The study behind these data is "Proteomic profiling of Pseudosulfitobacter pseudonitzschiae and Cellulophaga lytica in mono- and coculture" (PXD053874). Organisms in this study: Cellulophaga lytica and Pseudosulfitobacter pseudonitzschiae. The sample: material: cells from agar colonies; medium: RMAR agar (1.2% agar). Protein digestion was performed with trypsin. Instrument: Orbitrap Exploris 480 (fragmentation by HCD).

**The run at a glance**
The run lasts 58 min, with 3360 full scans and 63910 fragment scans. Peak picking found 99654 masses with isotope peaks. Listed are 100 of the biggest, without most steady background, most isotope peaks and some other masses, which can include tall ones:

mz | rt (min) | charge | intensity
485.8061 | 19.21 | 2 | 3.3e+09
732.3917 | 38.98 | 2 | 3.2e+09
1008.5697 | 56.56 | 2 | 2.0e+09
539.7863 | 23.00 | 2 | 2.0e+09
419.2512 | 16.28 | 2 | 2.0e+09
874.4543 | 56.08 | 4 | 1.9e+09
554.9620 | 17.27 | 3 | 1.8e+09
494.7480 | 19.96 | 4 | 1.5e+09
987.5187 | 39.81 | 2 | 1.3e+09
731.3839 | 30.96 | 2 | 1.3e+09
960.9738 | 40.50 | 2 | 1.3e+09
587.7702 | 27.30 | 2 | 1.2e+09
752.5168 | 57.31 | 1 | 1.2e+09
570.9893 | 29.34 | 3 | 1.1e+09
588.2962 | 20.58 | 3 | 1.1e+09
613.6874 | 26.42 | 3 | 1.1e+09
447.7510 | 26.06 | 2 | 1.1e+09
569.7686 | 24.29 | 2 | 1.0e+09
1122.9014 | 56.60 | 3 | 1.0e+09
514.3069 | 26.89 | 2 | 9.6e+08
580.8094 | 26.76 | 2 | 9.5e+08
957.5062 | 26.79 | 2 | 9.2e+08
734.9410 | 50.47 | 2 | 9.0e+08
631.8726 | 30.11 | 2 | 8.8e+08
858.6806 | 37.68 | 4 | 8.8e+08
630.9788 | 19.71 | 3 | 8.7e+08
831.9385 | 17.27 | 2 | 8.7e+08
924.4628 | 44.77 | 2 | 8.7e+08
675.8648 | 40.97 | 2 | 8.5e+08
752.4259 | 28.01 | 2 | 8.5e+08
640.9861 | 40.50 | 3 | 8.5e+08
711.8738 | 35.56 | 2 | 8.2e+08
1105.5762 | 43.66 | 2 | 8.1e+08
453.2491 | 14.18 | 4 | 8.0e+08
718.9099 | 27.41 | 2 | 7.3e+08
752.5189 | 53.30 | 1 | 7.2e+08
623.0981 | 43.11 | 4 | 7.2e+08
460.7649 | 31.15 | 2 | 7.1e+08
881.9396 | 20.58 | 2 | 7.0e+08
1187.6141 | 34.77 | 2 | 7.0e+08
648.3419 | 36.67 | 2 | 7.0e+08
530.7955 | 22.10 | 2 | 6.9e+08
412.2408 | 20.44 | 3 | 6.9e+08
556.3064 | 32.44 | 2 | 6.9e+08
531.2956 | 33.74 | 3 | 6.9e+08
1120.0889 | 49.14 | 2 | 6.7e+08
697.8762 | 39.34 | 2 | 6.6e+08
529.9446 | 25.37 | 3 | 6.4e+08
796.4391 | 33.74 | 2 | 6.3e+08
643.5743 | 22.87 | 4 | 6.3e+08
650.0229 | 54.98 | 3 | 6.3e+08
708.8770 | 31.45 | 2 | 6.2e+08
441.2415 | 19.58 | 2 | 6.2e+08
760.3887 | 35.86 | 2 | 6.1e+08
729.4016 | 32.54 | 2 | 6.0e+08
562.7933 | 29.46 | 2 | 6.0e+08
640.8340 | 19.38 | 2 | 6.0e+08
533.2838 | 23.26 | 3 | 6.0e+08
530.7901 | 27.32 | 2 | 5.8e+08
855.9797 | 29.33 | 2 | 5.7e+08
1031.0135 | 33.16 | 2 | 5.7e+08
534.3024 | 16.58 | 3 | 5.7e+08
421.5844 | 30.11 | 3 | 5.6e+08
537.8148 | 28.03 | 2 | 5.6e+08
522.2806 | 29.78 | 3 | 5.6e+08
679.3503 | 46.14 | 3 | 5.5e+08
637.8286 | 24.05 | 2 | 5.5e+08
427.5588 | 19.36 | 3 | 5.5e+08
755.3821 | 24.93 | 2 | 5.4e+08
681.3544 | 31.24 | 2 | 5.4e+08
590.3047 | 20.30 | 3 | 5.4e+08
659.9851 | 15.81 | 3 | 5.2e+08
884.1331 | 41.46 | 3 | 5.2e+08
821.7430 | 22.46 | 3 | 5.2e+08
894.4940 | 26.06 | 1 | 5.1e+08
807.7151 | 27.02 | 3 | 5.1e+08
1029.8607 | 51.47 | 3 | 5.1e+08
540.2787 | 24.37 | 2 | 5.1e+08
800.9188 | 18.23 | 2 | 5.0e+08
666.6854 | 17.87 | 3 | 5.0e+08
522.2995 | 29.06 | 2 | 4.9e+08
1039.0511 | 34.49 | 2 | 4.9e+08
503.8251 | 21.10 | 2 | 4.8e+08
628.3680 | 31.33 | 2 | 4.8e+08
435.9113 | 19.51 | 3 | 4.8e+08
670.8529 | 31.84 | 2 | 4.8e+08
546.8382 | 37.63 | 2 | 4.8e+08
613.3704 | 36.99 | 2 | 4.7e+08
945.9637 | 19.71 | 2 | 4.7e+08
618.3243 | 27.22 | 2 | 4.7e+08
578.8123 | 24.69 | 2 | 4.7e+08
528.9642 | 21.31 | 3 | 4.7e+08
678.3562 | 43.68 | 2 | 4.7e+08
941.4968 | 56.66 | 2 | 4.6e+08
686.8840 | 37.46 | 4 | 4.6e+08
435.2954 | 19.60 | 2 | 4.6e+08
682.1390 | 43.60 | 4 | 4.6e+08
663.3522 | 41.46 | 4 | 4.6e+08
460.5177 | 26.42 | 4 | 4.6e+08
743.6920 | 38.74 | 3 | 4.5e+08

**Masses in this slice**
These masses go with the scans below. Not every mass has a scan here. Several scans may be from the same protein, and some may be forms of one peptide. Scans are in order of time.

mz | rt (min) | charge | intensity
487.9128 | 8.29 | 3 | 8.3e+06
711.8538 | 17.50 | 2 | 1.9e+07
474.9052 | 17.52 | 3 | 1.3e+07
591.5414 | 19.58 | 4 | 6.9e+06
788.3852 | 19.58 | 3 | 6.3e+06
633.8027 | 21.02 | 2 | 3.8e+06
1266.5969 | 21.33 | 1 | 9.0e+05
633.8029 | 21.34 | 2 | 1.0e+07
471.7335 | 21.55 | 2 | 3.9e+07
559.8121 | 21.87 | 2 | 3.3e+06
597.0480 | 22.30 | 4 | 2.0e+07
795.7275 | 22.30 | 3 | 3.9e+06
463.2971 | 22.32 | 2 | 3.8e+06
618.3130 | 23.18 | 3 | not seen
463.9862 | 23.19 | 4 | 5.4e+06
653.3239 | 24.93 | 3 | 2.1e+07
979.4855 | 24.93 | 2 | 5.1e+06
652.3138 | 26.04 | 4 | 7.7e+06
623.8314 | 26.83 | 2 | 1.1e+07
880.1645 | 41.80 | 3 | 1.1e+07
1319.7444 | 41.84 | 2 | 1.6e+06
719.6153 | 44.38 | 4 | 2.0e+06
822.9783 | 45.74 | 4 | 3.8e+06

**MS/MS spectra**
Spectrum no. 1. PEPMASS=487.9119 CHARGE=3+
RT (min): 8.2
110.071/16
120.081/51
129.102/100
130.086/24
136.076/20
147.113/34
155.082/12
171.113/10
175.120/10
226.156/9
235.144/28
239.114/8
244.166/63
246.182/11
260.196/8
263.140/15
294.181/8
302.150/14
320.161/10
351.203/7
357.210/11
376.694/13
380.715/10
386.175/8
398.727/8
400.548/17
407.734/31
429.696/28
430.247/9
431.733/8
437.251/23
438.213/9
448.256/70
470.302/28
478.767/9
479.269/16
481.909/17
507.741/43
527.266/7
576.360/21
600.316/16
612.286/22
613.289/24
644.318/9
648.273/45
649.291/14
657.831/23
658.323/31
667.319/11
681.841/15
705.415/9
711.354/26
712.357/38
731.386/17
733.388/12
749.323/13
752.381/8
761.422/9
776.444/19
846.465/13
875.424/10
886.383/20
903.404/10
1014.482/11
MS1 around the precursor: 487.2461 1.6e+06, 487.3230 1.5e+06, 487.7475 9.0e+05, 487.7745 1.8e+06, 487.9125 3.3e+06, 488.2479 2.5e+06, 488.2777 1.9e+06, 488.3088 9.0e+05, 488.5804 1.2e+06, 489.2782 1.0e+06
Possible identities: {"FDNRDTHKPGFK": "secure, 99%"}
Marked peaks: {"y(1)": 147.113, "y(2)": 294.181, "y(3)": 351.203, "y(4)": 448.256, "y(5)": 576.360, "y(6) 2+": 357.210, "y(7) 2+": 407.734, "y(10) 2+": 600.316, "y(10) 3+": 400.548, "y(11) 2+": 657.831, "b(5)": 648.273, "b(6)": 749.323, "b(7)": 886.383, "b(8)": 1014.482, "b(8) 2+": 507.741, "b(11) 2+": 658.323, "y(1)-H2O": 129.102, "y(1)-NH3": 130.086, "y(4)-H2O": 430.247, "y(7)-H2O 2+": 398.727, "precursor-H2O 3+": 481.909, "internal-PGF": 302.150, "immonium H": 110.071, "immonium F": 120.081}

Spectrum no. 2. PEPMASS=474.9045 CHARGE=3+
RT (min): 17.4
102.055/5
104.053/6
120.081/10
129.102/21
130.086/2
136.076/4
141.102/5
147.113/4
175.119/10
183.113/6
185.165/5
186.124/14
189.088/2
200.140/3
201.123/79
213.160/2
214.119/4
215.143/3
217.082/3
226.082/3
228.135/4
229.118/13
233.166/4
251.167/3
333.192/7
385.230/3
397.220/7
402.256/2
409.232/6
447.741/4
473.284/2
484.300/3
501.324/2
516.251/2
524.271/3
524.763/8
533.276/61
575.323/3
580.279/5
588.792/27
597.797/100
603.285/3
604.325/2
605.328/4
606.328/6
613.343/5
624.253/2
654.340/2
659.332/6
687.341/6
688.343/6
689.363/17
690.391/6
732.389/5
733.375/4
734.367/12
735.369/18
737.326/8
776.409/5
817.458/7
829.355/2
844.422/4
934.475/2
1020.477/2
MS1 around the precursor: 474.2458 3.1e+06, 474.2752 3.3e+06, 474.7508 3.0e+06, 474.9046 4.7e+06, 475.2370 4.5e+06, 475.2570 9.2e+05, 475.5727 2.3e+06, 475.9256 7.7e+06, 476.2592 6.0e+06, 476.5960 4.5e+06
Possible identities: {"DLENGTYEVARR": "secure, 99%"}
Marked peaks: {"y(1)": 175.119, "y(3)": 402.256, "y(4)": 501.324, "y(4) 2+": 251.167, "y(6) 2+": 397.220, "y(7) 2+": 447.741, "y(9) 2+": 533.276, "y(10) 2+": 597.797, "y(11) 2+": 654.340, "b(2)": 229.118, "y(3)-NH3": 385.230, "y(4)-NH3": 484.300, "y(5)-NH3": 613.343, "y(6)-NH3": 776.409, "y(8)-NH3": 934.475, "y(9)-H2O 2+": 524.271, "y(9)-NH3 2+": 524.763, "y(10)-H2O 2+": 588.792, "a(2)": 201.123, "immonium E": 102.055, "immonium Y": 136.076}

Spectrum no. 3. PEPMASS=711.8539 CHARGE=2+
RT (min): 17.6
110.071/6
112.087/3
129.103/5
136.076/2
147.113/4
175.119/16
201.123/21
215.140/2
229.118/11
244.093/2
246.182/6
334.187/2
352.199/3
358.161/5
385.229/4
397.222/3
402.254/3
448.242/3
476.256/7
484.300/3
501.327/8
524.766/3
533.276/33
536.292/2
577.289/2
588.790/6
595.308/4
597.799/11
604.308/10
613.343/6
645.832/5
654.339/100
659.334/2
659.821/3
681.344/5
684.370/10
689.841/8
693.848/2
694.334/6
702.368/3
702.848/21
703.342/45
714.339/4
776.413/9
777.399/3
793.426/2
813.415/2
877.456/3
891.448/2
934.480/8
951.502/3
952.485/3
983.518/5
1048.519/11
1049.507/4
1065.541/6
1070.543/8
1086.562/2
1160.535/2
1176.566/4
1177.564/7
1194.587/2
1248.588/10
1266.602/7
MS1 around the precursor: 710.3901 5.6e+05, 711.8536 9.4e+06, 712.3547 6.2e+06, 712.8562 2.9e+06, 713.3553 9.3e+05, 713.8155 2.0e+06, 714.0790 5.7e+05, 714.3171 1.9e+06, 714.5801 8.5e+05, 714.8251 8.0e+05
The same neutral mass as scan 2, at another charge and at about the same time. The peaks in common include that scan's b(2), y(1), y(3), y(4), y(6) 2+, y(9) 2+, y(10) 2+ and y(11) 2+.
Possible identities: {"DLENGTYEVARR": "secure, 99%"}
Marked peaks: {"y(1)": 175.119, "y(3)": 402.254, "y(4)": 501.327, "y(6)": 793.426, "y(6) 2+": 397.222, "y(8)": 951.502, "y(8) 2+": 476.256, "y(9)": 1065.541, "y(9) 2+": 533.276, "y(10)": 1194.587, "y(10) 2+": 597.799, "y(11) 2+": 654.339, "b(2)": 229.118, "b(3)": 358.161, "b(11)": 1248.588, "y(3)-NH3": 385.229, "y(4)-NH3": 484.300, "y(5)-NH3": 613.343, "y(6)-NH3": 776.413, "y(7)-NH3": 877.456, "y(8)-NH3": 934.480, "y(9)-NH3": 1048.519, "y(9)-NH3 2+": 524.766, "y(10)-H2O": 1176.566, "y(10)-NH3": 1177.564, "y(10)-H2O 2+": 588.790, "y(11)-NH3 2+": 645.832, "a(2)": 201.123, "precursor-H2O 2+": 702.848, "precursor-NH3 2+": 703.342, "internal-EN": 244.093, "immonium R-NH3": 112.087, "immonium Y": 136.076}

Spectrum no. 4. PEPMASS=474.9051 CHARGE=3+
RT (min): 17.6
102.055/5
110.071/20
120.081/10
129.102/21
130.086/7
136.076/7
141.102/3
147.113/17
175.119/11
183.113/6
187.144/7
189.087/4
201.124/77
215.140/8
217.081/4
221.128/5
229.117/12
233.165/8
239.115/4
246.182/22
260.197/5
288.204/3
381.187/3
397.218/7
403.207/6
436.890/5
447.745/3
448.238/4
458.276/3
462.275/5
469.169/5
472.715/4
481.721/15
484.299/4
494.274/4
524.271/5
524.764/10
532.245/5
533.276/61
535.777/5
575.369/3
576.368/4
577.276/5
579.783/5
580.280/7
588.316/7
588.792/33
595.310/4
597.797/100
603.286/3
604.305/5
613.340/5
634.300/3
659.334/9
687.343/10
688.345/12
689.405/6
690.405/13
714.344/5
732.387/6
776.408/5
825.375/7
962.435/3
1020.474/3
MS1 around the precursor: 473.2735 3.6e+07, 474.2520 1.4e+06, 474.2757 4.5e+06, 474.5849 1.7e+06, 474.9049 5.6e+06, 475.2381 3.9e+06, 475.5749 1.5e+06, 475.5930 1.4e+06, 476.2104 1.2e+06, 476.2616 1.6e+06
Same neutral mass as scan 3, in a different charge state and at about the same time. The peaks in common include scan 3's b(2), y(1), y(6) 2+, y(9) 2+ and y(10) 2+.
Possible identities: {"DLENGTYEVARR": "probable, 90%"}
Marked peaks: {"y(1)": 175.119, "y(6) 2+": 397.218, "y(7) 2+": 447.745, "y(9) 2+": 533.276, "y(10) 2+": 597.797, "b(2)": 229.117, "y(4)-NH3": 484.299, "y(5)-NH3": 613.340, "y(6)-NH3": 776.408, "y(9)-H2O 2+": 524.271, "y(9)-NH3 2+": 524.764, "y(10)-H2O 2+": 588.792, "a(2)": 201.124, "immonium E": 102.055, "immonium Y": 136.076}

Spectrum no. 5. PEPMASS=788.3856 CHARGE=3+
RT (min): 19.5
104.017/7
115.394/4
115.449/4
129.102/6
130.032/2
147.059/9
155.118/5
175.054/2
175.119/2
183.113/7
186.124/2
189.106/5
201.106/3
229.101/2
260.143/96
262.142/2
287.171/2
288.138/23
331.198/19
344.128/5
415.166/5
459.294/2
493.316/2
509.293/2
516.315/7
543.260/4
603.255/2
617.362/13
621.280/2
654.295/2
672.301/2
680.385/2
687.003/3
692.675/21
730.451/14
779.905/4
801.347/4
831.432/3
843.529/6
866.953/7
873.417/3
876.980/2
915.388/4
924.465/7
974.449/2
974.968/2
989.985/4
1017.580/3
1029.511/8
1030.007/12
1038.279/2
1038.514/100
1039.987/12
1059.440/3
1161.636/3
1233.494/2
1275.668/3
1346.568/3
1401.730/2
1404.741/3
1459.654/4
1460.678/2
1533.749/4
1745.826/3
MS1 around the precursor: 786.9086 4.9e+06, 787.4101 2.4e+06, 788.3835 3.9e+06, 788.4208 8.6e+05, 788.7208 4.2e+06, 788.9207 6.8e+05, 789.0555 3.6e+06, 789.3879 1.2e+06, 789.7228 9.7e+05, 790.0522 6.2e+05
Possible identities: {"C[+71.0371]IPMDAKEENGSC[+71.0371]IITGKPSK": "probable, 90%"}
Marked peaks: {"y(3)": 331.198, "y(4)": 459.294, "y(5)": 516.315, "y(6)": 617.362, "y(7)": 730.451, "y(8)": 843.529, "y(9)": 1017.580, "y(9) 2+": 509.293, "y(11)": 1161.636, "y(12)": 1275.668, "y(14)": 1533.749, "y(15) 2+": 831.432, "y(16) 2+": 866.953, "y(17) 2+": 924.465, "y(18) 2+": 989.985, "y(19) 2+": 1038.514, "y(19) 3+": 692.675, "b(2)": 288.138, "b(12)": 1346.568, "y(1)-H2O": 129.102, "y(19)-H2O 2+": 1029.511, "y(19)-NH3 2+": 1030.007, "a(1)": 147.059, "a(2)": 260.143, "internal-GK": 186.124, "internal-PM-CO": 201.106, "internal-PM": 229.101, "internal-TGK": 287.171, "internal-PMD": 344.128, "internal-PMDA": 415.166, "internal-PMDAK": 543.260, "internal-PMDAKE": 672.301}

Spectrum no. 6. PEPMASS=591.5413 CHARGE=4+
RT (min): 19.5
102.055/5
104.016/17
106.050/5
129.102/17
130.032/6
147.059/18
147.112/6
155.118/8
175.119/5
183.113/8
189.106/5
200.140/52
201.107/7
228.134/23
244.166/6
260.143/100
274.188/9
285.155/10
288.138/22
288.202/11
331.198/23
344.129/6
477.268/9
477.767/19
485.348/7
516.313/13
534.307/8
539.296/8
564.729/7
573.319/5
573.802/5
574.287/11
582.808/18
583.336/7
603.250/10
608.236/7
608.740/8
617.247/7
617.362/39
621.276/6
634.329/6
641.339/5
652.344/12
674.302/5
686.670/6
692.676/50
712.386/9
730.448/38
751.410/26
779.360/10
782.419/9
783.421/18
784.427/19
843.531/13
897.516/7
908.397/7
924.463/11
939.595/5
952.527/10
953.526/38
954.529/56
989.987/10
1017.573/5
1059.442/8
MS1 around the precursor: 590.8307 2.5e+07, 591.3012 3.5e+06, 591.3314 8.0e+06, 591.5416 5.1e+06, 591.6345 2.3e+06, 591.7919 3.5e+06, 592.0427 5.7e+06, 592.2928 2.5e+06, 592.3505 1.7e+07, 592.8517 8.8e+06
Same neutral mass as scan 5, in a different charge state and at about the same time. Shared peaks include that scan's y(5), y(6), y(7), y(8), y(9), y(17) 2+, y(18) 2+ and y(19) 3+.
Possible identities: {"C[+71.0371]IPMDAKEENGSC[+71.0371]IITGKPSK": "probable, 90%"}
Marked peaks: {"y(1)": 147.112, "y(3)": 331.198, "y(5)": 516.313, "y(6)": 617.362, "y(7)": 730.448, "y(8)": 843.531, "y(9)": 1017.573, "y(17) 2+": 924.463, "y(18) 2+": 989.987, "y(19) 3+": 692.676, "b(2)": 288.138, "y(1)-H2O": 129.102, "a(1)": 147.059, "a(2)": 260.143, "internal-PMD": 344.129, "immonium E": 102.055}

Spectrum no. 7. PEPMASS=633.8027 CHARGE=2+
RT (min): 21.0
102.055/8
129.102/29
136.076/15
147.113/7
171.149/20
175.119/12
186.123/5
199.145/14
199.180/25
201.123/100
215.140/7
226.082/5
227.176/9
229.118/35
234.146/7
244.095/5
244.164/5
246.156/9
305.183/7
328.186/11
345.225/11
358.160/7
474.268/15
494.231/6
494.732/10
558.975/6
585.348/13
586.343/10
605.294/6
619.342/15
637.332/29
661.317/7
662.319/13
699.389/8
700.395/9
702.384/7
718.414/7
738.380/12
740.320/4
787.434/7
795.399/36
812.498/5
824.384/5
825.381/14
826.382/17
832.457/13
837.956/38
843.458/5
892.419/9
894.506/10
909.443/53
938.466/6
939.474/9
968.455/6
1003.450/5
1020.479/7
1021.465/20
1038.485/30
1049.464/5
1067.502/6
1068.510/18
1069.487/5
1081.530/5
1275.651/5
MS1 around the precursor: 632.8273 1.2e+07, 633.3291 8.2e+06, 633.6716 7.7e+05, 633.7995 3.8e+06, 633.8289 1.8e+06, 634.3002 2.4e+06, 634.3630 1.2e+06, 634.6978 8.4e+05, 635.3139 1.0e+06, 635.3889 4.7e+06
Compared with scan 2, the neutral mass is about 156.10 Da lighter. Recurring here: scan 2's b(2) and y(1). Shifted by that mass: that scan's y(3) to 246.156 (y(2) here), y(4) to 345.225 (y(3) here).
Possible identities: {"DLENGTYEVAR": "secure, 99%"}
Marked peaks: {"y(1)": 175.119, "y(2)": 246.156, "y(3)": 345.225, "y(4)": 474.268, "y(5)": 637.332, "y(6)": 738.380, "y(7)": 795.399, "y(8)": 909.443, "y(9)": 1038.485, "b(2)": 229.118, "b(3)": 358.160, "y(8)-NH3": 892.419, "y(9)-H2O": 1020.479, "a(2)": 201.123, "internal-EN-H2O": 226.082, "internal-EN": 244.095, "immonium E": 102.055, "immonium Y": 136.076}
Apparently also in the isolation window: ILTGLKADEKNVSNIASK (3+), giving y(1) 147.113, b(2) 227.176, y(2) 234.146, y(3) 305.183, y(6) 619.342, y(7) 718.414, y(8) 832.457, y(12) 1275.651

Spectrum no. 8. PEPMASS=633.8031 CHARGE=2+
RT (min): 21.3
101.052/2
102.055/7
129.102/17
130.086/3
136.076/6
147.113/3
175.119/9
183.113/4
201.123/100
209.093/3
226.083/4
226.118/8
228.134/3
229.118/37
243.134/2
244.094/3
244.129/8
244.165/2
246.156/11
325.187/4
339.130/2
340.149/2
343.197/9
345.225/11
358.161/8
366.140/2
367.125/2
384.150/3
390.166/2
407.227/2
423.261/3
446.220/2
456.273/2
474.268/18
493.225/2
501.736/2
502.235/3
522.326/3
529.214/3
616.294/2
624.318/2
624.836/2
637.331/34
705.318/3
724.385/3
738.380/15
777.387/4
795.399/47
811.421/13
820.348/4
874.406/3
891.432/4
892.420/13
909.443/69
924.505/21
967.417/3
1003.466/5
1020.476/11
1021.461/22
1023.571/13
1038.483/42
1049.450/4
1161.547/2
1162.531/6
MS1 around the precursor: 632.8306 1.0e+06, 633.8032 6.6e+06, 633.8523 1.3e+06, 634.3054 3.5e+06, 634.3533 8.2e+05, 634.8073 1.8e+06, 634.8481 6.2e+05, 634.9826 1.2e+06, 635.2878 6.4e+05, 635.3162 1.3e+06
Same precursor as scan 7 and at about the same time. Recurring here: scan 7's y(2), y(3), y(4), y(5), y(6), y(7), y(8) and y(9).
Possible identities: {"DLENGTYEVAR": "secure, 99%"}
Marked peaks: {"y(1)": 175.119, "y(2)": 246.156, "y(3)": 345.225, "y(4)": 474.268, "y(5)": 637.331, "y(6)": 738.380, "y(7)": 795.399, "y(8)": 909.443, "y(9)": 1038.483, "b(2)": 229.118, "b(3)": 358.161, "y(7)-H2O": 777.387, "y(8)-H2O": 891.432, "y(8)-NH3": 892.420, "y(8)-H2O 2+": 446.220, "y(9)-H2O": 1020.476, "b(3)-H2O": 340.149, "a(2)": 201.123, "internal-EN-H2O": 226.083, "internal-LE": 243.134, "internal-EN": 244.094, "immonium E": 102.055, "immonium Y": 136.076}

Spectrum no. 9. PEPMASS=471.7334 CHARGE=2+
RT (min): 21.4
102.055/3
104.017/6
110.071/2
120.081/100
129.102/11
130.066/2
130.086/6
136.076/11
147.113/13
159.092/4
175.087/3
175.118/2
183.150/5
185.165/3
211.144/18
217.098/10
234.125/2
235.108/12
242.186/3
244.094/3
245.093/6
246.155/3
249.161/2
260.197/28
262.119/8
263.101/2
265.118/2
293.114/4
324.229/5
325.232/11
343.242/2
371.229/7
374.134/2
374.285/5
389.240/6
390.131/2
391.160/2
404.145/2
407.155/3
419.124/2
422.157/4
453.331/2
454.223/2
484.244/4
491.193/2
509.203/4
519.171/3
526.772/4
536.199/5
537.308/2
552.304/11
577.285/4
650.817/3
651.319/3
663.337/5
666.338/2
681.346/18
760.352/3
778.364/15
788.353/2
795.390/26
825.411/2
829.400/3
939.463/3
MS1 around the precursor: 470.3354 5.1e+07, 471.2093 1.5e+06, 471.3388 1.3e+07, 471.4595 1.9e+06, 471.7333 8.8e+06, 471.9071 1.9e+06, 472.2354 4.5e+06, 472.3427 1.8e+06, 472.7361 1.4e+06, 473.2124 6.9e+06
Possible identities: {"FNEYELK": "secure, 99%"}
Marked peaks: {"y(1)": 147.113, "y(2)": 260.197, "y(3)": 389.240, "y(4)": 552.304, "y(5)": 681.346, "y(6)": 795.390, "b(2)": 262.119, "b(3)": 391.160, "y(1)-H2O": 129.102, "y(1)-NH3": 130.086, "y(2)-H2O": 242.186, "y(3)-H2O": 371.229, "y(5)-H2O": 663.337, "y(6)-NH3": 778.364, "b(2)-NH3": 245.093, "b(3)-NH3": 374.134, "a(2)": 234.125, "internal-NE": 244.094, "internal-EY-CO": 265.118, "internal-EY": 293.114, "internal-EYE-H2O": 404.145, "internal-NEY": 407.155, "internal-EYE": 422.157, "internal-NEYE": 536.199, "immonium E": 102.055, "immonium F": 120.081, "immonium Y": 136.076}

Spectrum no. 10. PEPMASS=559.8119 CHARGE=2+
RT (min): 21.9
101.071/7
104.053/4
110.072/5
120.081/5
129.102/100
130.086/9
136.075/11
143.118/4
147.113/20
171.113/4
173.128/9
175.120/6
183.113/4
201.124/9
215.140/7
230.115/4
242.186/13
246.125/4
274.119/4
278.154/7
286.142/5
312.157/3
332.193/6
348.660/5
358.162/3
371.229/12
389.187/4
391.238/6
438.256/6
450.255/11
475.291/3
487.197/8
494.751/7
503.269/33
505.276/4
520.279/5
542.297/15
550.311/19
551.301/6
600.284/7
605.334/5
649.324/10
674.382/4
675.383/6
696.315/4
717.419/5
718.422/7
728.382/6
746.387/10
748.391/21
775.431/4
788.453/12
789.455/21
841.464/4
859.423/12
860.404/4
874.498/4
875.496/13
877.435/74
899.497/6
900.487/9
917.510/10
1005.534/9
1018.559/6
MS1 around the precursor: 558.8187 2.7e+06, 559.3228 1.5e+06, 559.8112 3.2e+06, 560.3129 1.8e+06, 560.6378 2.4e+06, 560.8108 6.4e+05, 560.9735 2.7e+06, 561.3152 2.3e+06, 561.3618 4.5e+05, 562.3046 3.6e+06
Possible identities: {"LKEVEELMK": "secure, 99%"}
Marked peaks: {"y(1)": 147.113, "y(2)": 278.154, "y(3)": 391.238, "y(4)": 520.279, "y(5)": 649.324, "y(6)": 748.391, "y(7)": 877.435, "y(8)": 1005.534, "y(8) 2+": 503.269, "b(2)": 242.186, "b(3)": 371.229, "b(6)": 728.382, "b(7)": 841.464, "y(1)-H2O": 129.102, "y(1)-NH3": 130.086, "y(7)-H2O": 859.423, "y(7)-NH3": 860.404, "y(8)-NH3 2+": 494.751, "precursor-NH3 2+": 551.301, "internal-EVE": 358.162, "immonium M": 104.053}

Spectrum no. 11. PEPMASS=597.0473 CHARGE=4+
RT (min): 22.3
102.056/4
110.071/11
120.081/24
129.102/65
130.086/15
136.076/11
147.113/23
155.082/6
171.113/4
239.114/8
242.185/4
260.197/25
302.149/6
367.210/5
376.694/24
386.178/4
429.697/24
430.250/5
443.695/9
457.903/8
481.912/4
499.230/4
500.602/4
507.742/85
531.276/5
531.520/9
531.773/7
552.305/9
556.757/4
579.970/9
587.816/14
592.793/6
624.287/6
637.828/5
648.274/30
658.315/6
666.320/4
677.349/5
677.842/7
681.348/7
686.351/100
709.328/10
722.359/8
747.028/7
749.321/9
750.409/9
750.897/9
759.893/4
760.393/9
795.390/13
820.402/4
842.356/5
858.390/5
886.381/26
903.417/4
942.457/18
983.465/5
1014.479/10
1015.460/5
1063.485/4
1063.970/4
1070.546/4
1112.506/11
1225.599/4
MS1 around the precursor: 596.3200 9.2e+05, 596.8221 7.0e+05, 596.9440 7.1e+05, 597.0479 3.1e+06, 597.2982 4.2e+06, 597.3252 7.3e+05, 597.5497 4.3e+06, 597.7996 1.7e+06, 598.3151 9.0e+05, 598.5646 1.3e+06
Relative to scan 1, the neutral mass is about 923.45 Da heavier. The peaks in common include scan 1's b(5), b(6), b(7), b(8), b(8) 2+, b(11) 2+ and y(1).
Possible identities: {"FDNRDTHKPGFKFNEYELK": "secure, 99%"}
Marked peaks: {"y(1)": 147.113, "y(2)": 260.197, "y(4)": 552.305, "y(5)": 681.348, "y(6)": 795.390, "y(7)": 942.457, "y(8)": 1070.546, "y(10) 2+": 637.828, "y(11) 2+": 686.351, "y(11) 3+": 457.903, "y(12) 2+": 750.409, "y(12) 3+": 500.602, "y(14) 3+": 579.970, "y(17) 4+": 531.520, "b(5)": 648.274, "b(6)": 749.321, "b(7)": 886.381, "b(7) 2+": 443.695, "b(8)": 1014.479, "b(8) 2+": 507.742, "b(11) 2+": 658.315, "b(12) 2+": 722.359, "b(12) 3+": 481.912, "b(16) 3+": 666.320, "b(17) 2+": 1063.485, "b(17) 3+": 709.328, "b(18) 3+": 747.028, "y(1)-H2O": 129.102, "y(1)-NH3": 130.086, "y(2)-H2O": 242.185, "y(11)-H2O 2+": 677.349, "y(11)-NH3 2+": 677.842, "b(8)-NH3 2+": 499.230, "a(7)": 858.390, "precursor-NH3 4+": 592.793, "internal-PG": 155.082, "internal-TH": 239.114, "internal-PGF": 302.149, "internal-THK": 367.210, "internal-DNR": 386.178, "immonium E": 102.056, "immonium H": 110.071, "immonium F": 120.081, "immonium Y": 136.076, "y(17) 4+ M+1": 531.773}

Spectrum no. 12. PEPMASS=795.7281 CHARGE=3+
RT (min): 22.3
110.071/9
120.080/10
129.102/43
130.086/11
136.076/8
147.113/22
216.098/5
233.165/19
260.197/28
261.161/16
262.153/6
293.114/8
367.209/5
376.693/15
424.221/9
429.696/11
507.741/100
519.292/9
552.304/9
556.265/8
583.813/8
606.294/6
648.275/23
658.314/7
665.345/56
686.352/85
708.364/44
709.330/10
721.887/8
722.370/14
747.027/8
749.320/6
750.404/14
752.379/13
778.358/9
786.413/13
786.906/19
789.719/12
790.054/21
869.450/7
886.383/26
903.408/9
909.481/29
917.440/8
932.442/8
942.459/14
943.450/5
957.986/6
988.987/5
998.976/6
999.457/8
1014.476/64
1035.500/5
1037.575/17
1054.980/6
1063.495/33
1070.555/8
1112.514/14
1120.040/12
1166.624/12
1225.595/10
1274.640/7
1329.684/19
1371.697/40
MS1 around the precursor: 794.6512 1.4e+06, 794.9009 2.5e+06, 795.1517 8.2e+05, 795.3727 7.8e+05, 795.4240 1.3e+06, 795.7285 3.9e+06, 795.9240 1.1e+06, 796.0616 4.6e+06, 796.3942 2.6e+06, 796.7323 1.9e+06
Same neutral mass as scan 11, at another charge and at about the same time. Shared peaks include that scan's b(17) 2+, y(1), y(2), y(4), y(7), y(8), y(11) 2+ and y(12) 2+.
Possible identities: {"FDNRDTHKPGFKFNEYELK": "secure, 99%"}
Marked peaks: {"y(1)": 147.113, "y(2)": 260.197, "y(4)": 552.304, "y(7)": 942.459, "y(8)": 1070.555, "y(10)": 1274.640, "y(11)": 1371.697, "y(11) 2+": 686.352, "y(12) 2+": 750.404, "y(14) 2+": 869.450, "y(17) 3+": 708.364, "b(5)": 648.275, "b(6)": 749.320, "b(7)": 886.383, "b(8)": 1014.476, "b(8) 2+": 507.741, "b(9) 2+": 556.265, "b(11) 2+": 658.314, "b(12) 2+": 722.370, "b(15) 2+": 917.440, "b(16) 2+": 998.976, "b(17) 2+": 1063.495, "b(18) 2+": 1120.040, "y(1)-H2O": 129.102, "y(1)-NH3": 130.086, "y(6)-NH3": 778.358, "b(17)-NH3 2+": 1054.980, "precursor-H2O 3+": 789.719, "precursor-NH3 3+": 790.054, "internal-EY": 293.114, "internal-THK": 367.209, "immonium H": 110.071, "immonium F": 120.080, "immonium Y": 136.076}

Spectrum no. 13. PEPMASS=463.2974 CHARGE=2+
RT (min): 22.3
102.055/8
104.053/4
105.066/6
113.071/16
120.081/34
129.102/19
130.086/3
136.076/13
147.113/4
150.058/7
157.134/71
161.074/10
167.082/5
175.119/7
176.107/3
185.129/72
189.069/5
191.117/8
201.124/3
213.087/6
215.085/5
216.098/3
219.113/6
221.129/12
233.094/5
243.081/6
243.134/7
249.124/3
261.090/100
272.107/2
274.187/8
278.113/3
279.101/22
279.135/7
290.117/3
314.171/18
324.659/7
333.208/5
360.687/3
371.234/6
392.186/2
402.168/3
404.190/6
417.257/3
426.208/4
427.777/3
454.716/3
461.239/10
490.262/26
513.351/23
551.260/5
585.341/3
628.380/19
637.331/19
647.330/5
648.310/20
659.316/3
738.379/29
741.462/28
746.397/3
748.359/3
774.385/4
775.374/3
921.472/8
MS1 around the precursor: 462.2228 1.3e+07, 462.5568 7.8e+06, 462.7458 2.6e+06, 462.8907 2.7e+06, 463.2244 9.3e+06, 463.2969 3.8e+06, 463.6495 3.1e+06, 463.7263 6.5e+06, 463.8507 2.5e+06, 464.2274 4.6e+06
Possible identities: {"ALLDIRPK": "probable, 85%", "anything else": "outside chance, 15%"}
Marked peaks: {"y(1)": 147.113, "y(4)": 513.351, "y(5)": 628.380, "y(6)": 741.462, "y(6) 2+": 371.234, "y(7) 2+": 427.777, "b(2)": 185.129, "y(1)-H2O": 129.102, "y(1)-NH3": 130.086, "a(2)": 157.134}

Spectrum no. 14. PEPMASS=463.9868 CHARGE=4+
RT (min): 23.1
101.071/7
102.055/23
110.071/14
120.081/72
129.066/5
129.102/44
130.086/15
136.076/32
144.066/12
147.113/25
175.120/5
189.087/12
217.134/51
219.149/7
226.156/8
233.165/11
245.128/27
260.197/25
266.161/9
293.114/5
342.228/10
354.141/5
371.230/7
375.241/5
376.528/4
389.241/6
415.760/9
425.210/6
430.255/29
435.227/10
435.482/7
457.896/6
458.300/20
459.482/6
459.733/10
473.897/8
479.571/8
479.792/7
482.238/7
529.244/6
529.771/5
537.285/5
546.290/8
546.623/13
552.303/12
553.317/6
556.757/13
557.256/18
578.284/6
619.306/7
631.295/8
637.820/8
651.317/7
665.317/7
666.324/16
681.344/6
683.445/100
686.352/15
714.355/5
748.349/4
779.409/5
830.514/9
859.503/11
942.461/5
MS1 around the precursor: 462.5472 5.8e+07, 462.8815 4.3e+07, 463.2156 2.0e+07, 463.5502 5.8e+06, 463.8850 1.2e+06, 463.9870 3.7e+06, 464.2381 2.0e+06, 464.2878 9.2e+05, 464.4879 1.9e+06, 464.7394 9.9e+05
Relative to scan 11, the neutral mass is about 532.24 Da lighter. The peaks in common include that scan's y(1), y(2), y(4), y(5), y(7), y(10) 2+, y(11) 2+ and y(11) 3+. Shifted by that mass: scan 11's b(7) to 354.141 (b(3) here), b(8) to 482.238 (b(4) here).
Possible identities: {"DTHKPGFKFNEYELK": "secure, 99%"}
Marked peaks: {"y(1)": 147.113, "y(2)": 260.197, "y(3)": 389.241, "y(4)": 552.303, "y(5)": 681.344, "y(7)": 942.461, "y(10) 2+": 637.820, "y(11) 2+": 686.352, "y(11) 3+": 457.896, "y(13) 3+": 546.290, "y(14) 4+": 435.227, "b(3)": 354.141, "b(4)": 482.238, "b(9) 2+": 529.771, "b(11) 2+": 651.317, "y(1)-H2O": 129.102, "y(1)-NH3": 130.086, "y(3)-H2O": 371.230, "b(10)-NH3 2+": 578.284, "a(2)": 189.087, "precursor-H2O 4+": 459.482, "precursor-NH3 4+": 459.733, "internal-FKFN": 537.285, "immonium E": 102.055, "immonium H": 110.071, "immonium F": 120.081, "immonium Y": 136.076, "y(14) 4+ M+1": 435.482, "y(13) 3+ M+1": 546.623}

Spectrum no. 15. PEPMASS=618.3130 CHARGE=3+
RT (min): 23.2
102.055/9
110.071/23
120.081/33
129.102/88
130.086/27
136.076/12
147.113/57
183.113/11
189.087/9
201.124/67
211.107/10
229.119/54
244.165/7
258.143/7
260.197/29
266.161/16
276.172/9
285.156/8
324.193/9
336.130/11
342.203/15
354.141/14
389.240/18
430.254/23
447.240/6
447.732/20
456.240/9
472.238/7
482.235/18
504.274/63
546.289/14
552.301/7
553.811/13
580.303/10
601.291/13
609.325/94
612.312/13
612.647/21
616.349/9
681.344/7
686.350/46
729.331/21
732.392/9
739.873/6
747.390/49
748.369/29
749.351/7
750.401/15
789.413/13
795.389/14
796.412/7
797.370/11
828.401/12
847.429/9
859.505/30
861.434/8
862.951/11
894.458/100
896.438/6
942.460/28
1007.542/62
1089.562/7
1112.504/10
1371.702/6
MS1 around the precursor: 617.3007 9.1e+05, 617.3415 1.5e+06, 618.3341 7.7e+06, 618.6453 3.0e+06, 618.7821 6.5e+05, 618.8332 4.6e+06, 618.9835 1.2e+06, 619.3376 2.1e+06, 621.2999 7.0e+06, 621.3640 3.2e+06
The same neutral mass as scan 14, at another charge and at about the same time. The peaks in common include that scan's y(1), y(2), y(3), y(4), y(5), y(7), y(11) 2+ and y(13) 3+.
Possible identities: {"DTHKPGFKFNEYELK": "secure, 99%"}
Marked peaks: {"y(1)": 147.113, "y(2)": 260.197, "y(3)": 389.240, "y(4)": 552.301, "y(5)": 681.344, "y(6)": 795.389, "y(7)": 942.460, "y(11)": 1371.702, "y(11) 2+": 686.350, "y(12) 2+": 750.401, "y(13) 3+": 546.289, "b(3)": 354.141, "b(4)": 482.235, "b(8) 2+": 456.240, "b(13) 2+": 797.370, "y(1)-H2O": 129.102, "y(1)-NH3": 130.086, "b(3)-H2O": 336.130, "b(8)-H2O 2+": 447.240, "a(2)": 189.087, "precursor-H2O 3+": 612.312, "internal-HK": 266.161, "internal-FK": 276.172, "immonium E": 102.055, "immonium H": 110.071, "immonium F": 120.081, "immonium Y": 136.076, "precursor-H2O 3+ M+1": 612.647}

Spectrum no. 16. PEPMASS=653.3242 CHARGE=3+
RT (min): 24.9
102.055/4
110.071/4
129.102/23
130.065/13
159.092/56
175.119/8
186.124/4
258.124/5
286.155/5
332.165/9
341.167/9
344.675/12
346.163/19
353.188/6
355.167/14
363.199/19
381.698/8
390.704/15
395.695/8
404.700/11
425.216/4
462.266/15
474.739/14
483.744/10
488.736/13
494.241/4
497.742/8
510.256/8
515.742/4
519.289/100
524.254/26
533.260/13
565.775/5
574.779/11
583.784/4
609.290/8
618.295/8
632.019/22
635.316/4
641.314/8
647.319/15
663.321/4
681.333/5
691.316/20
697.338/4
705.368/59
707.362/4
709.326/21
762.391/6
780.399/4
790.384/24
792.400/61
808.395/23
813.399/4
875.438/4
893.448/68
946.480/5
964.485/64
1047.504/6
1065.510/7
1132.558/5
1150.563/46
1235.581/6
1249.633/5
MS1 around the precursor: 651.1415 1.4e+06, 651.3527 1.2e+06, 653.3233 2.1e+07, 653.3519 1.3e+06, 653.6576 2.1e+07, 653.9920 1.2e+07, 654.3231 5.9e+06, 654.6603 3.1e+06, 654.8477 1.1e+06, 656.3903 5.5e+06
Possible identities: {"EGKQEHVWATSWGVSTR": "secure, 99%"}
Marked peaks: {"y(1)": 175.119, "y(3)": 363.199, "y(4)": 462.266, "y(5)": 519.289, "y(6)": 705.368, "y(6) 2+": 353.188, "y(7)": 792.400, "y(8)": 893.448, "y(9)": 964.485, "y(10)": 1150.563, "y(11)": 1249.633, "b(6)": 709.326, "b(6) 2+": 355.167, "b(7)": 808.395, "b(7) 2+": 404.700, "b(8) 2+": 497.742, "b(9)": 1065.510, "b(9) 2+": 533.260, "b(10) 2+": 583.784, "y(6)-NH3 2+": 344.675, "y(8)-H2O": 875.438, "y(9)-H2O": 946.480, "y(10)-H2O": 1132.558, "y(14)-H2O 2+": 813.399, "b(4)-H2O": 425.216, "b(6)-H2O": 691.316, "b(6)-H2O 2+": 346.163, "b(7)-H2O": 790.384, "b(7)-H2O 2+": 395.695, "b(8)-H2O 2+": 488.736, "b(9)-H2O": 1047.504, "b(9)-H2O 2+": 524.254, "b(10)-H2O 2+": 574.779, "b(11)-H2O": 1235.581, "b(11)-H2O 2+": 618.295, "a(1)": 102.055, "a(6)": 681.333, "a(7)": 780.399, "precursor-H2O 3+": 647.319, "internal-GK": 186.124, "internal-WA": 258.124, "internal-VW": 286.155, "immonium H": 110.071, "immonium W": 159.092}

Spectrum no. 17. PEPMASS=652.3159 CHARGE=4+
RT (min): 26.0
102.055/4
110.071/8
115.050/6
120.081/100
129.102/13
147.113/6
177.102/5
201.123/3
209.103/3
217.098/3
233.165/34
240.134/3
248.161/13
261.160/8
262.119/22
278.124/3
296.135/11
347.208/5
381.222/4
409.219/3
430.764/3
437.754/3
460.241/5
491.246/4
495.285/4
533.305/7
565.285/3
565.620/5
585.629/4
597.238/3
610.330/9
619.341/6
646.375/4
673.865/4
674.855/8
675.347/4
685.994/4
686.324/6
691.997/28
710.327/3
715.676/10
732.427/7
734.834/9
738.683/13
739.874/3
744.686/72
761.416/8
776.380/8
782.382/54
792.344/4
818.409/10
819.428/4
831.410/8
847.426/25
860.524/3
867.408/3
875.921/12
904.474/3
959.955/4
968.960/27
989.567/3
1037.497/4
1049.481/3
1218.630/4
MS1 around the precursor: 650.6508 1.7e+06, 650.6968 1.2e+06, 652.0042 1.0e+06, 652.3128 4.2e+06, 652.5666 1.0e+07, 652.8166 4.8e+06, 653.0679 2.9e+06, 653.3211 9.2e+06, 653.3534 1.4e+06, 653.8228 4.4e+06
Possible identities: {"GGFISAHWDGTEETEEKIKNETK": "secure, 99%"}
Marked peaks: {"y(1)": 147.113, "y(2)": 248.161, "y(4)": 491.246, "y(5)": 619.341, "y(6)": 732.427, "y(7)": 860.524, "y(7) 2+": 430.764, "y(8)": 989.567, "y(8) 2+": 495.285, "y(10) 2+": 610.330, "y(11) 2+": 674.855, "y(14) 2+": 818.409, "y(15) 2+": 875.921, "y(16) 2+": 968.960, "y(17) 2+": 1037.497, "y(17) 3+": 691.997, "y(18) 3+": 715.676, "y(19) 3+": 744.686, "y(20) 3+": 782.382, "y(21) 3+": 831.410, "b(2)": 115.050, "b(3)": 262.119, "y(1)-H2O": 129.102, "y(15)-NH3 2+": 867.408, "y(16)-H2O 2+": 959.955, "internal-IS": 201.123, "internal-AH": 209.103, "internal-FI-CO": 233.165, "internal-FI": 261.160, "internal-SAH-H2O": 278.124, "internal-SAH": 296.135, "internal-ISAH": 409.219, "immonium E": 102.055, "immonium H": 110.071, "immonium F": 120.081}

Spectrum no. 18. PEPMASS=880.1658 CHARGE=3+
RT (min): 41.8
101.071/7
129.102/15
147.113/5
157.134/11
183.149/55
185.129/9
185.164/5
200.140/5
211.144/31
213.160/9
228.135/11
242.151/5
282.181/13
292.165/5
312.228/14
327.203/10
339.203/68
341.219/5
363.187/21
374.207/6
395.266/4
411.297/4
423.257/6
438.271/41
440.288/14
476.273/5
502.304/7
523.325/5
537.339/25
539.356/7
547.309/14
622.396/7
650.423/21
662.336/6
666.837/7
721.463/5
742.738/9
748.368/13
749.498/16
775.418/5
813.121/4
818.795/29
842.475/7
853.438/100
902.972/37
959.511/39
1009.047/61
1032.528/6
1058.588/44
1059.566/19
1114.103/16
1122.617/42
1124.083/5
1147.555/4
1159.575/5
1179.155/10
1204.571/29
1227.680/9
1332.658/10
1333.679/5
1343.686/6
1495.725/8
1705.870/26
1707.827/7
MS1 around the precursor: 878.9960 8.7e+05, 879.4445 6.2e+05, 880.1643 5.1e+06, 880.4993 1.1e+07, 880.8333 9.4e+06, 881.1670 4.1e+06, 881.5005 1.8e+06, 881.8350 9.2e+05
Possible identities: {"LAPIQVVIVPIYKGDEQLDAISEK": "secure, 99%"}
Marked peaks: {"y(1)": 147.113, "y(3)": 363.187, "y(4)": 476.273, "y(5)": 547.309, "y(6)": 662.336, "y(7)": 775.418, "y(9)": 1032.528, "y(10)": 1147.555, "y(11)": 1204.571, "y(12)": 1332.658, "y(12) 2+": 666.837, "y(13)": 1495.725, "y(13) 2+": 748.368, "y(15)": 1705.870, "y(15) 2+": 853.438, "y(16) 2+": 902.972, "y(17) 2+": 959.511, "y(18) 2+": 1009.047, "y(19) 2+": 1058.588, "y(20) 2+": 1122.617, "y(21) 2+": 1179.155, "y(22) 2+": 1227.680, "y(22) 3+": 818.795, "b(2)": 185.129, "b(3)": 282.181, "b(4)": 395.266, "b(5)": 523.325, "b(6)": 622.396, "b(7)": 721.463, "y(1)-H2O": 129.102, "y(20)-NH3 2+": 1114.103, "a(2)": 157.134, "internal-PI-CO": 183.149, "internal-VI-CO": 185.164, "internal-QV-CO": 200.140, "internal-PI": 211.144, "internal-VI": 213.160, "internal-QV": 228.135, "internal-IQ": 242.151, "internal-YK": 292.165, "internal-VVI": 312.228, "internal-QVV": 327.203, "internal-PIQ": 339.203, "internal-IQV": 341.219, "internal-PIY": 374.207, "internal-VVIV": 411.297, "internal-PIQV": 438.271, "internal-IQVV": 440.288, "internal-PIYK": 502.304, "internal-PIQVV": 537.339, "internal-PIQVVI": 650.423, "immonium Q": 101.071}

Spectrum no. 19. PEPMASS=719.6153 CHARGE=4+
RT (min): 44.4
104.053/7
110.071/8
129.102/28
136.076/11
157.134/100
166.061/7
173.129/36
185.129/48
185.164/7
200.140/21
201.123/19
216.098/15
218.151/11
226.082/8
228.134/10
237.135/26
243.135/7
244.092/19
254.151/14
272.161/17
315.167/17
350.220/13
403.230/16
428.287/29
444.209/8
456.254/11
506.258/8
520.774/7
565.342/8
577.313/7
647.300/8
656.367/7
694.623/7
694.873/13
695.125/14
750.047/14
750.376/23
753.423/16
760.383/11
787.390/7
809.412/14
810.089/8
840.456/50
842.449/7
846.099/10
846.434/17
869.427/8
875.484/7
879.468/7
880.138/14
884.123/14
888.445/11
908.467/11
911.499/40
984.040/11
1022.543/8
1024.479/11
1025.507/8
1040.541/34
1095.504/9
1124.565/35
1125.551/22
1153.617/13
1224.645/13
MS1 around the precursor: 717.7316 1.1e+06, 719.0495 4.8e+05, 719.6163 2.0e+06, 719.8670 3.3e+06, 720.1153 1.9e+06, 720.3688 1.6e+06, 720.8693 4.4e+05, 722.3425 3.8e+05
Possible identities: {"ALSINEPEMMKYMLALEASSTHPIAK": "probable, 90%"}
Marked peaks: {"y(2)": 218.151, "y(4)": 428.287, "y(5)": 565.342, "y(7)": 753.423, "y(8)": 840.456, "y(9)": 911.499, "y(9) 2+": 456.254, "y(10)": 1040.541, "y(10) 2+": 520.774, "y(11)": 1153.617, "y(11) 2+": 577.313, "y(12)": 1224.645, "y(20) 2+": 1124.565, "y(20) 3+": 750.047, "b(2)": 185.129, "b(3)": 272.161, "y(1)-H2O": 129.102, "y(2)-H2O": 200.140, "y(2)-NH3": 201.123, "y(10)-H2O": 1022.543, "b(3)-H2O": 254.151, "a(2)": 157.134, "internal-NE-CO": 216.098, "internal-NE-H2O": 226.082, "internal-IN": 228.134, "internal-LE": 243.135, "internal-NE": 244.092, "internal-SIN": 315.167, "internal-SINE": 444.209, "immonium M": 104.053, "immonium H": 110.071, "immonium Y": 136.076, "y(20) 3+ M+1": 750.376}

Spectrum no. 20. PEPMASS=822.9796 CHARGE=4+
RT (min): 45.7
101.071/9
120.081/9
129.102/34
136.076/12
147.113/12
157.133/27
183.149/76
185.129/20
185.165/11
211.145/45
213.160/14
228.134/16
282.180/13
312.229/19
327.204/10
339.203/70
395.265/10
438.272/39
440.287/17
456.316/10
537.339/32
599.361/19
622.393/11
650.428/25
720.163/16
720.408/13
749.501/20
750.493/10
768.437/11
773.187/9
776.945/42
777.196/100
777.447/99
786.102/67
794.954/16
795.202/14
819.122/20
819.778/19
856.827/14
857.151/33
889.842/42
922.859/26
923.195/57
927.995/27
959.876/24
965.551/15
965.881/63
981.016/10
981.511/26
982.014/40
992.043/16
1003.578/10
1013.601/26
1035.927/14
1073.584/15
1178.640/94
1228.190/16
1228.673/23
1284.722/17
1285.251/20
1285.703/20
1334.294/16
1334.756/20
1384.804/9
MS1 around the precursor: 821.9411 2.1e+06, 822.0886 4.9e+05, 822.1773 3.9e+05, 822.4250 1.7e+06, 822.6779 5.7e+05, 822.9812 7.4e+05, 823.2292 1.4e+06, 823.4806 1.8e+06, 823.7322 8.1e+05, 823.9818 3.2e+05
Against scan 18, this peptide measures about 650.41 Da heavier. Shared peaks include that scan's b(2), b(3), b(4), b(6) and y(1). Shifted by that mass, divided by the ion's charge: that scan's y(3) to 1013.601 (y(9) here), y(12) 2+ to 992.043 (y(18) 2+ here), y(13) 2+ to 1073.584 (y(19) 2+ here), y(15) 2+ to 1178.640 (y(21) 2+ here), y(16) 2+ to 1228.190 (y(22) 2+ here).
Possible identities: {"LAPIQVVIVPIYKGDEQLDAISEKVNPLVK": "secure, 99%"}
Marked peaks: {"y(1)": 147.113, "y(4)": 456.316, "y(9)": 1013.601, "y(11) 2+": 599.361, "y(14) 2+": 777.447, "y(17) 2+": 927.995, "y(18) 2+": 992.043, "y(19) 2+": 1073.584, "y(21) 2+": 1178.640, "y(21) 3+": 786.102, "y(22) 2+": 1228.190, "y(22) 3+": 819.122, "y(23) 2+": 1284.722, "y(23) 3+": 856.827, "y(24) 3+": 889.842, "y(25) 3+": 922.859, "y(26) 3+": 965.551, "y(28) 4+": 776.945, "b(2)": 185.129, "b(3)": 282.180, "b(4)": 395.265, "b(6)": 622.393, "y(1)-H2O": 129.102, "y(14)-H2O 2+": 768.437, "a(2)": 157.133, "internal-VVI": 312.229, "internal-QVV": 327.204, "internal-PIQ": 339.203, "internal-PIQV": 438.272, "internal-IQVV": 440.287, "internal-PIQVV": 537.339, "internal-PIQVVI": 650.428, "immonium Q": 101.071, "immonium Y": 136.076, "y(28) 4+ M+1": 777.196, "y(25) 3+ M+1": 923.195}

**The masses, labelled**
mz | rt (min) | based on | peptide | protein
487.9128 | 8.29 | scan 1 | FDNRDTHKPGFK | proS
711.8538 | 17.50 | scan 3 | DLENGTYEVARR | proS
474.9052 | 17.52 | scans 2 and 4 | DLENGTYEVARR | proS
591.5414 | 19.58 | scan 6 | C[+71.0371]IPMDAKEENGSC[+71.0371]IITGKPSK | proS
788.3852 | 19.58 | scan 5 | C[+71.0371]IPMDAKEENGSC[+71.0371]IITGKPSK | proS
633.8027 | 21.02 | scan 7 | DLENGTYEVAR | proS
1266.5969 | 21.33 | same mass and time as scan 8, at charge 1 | DLENGTYEVAR | proS
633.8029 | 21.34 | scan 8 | DLENGTYEVAR | proS
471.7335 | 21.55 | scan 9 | FNEYELK | proS
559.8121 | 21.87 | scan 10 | LKEVEELMK | P-type Zn(2+) transporter (F0RB28)
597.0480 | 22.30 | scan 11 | FDNRDTHKPGFKFNEYELK | proS
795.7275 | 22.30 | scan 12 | FDNRDTHKPGFKFNEYELK | proS
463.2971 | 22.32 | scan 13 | ALLDIRPK | P-type Zn(2+) transporter (F0RB28)
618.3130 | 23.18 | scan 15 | DTHKPGFKFNEYELK | proS
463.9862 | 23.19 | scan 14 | DTHKPGFKFNEYELK | proS
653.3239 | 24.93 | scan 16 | EGKQEHVWATSWGVSTR | proS
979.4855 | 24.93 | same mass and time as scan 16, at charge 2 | EGKQEHVWATSWGVSTR | proS
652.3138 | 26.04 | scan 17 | GGFISAHWDGTEETEEKIKNETK | proS
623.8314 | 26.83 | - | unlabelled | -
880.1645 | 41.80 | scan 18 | LAPIQVVIVPIYKGDEQLDAISEK | proS
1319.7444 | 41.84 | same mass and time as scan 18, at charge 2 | LAPIQVVIVPIYKGDEQLDAISEK | proS
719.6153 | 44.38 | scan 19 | ALSINEPEMMKYMLALEASSTHPIAK | P-type Zn(2+) transporter (F0RB28)
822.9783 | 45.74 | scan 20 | LAPIQVVIVPIYKGDEQLDAISEKVNPLVK | proS

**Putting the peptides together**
- Scans 1, 2, 3, 4, 5, 6, 7, 8, 9, 11, 12, 14, 15, 16, 17, 18 and 20: 11 peptides of Proline--tRNA ligase (proS, F0RGD6). These scans cover residues 261-277, 298-327, 338-356, 368-379, 436-458 and 463-483 of its 492 residues.
- Scans 10, 13 and 19: 3 peptides of P-type Zn(2+) transporter (Celly_2788, F0RB28). These scans cover residues 137-144, 361-386 and 516-524 of its 641 residues.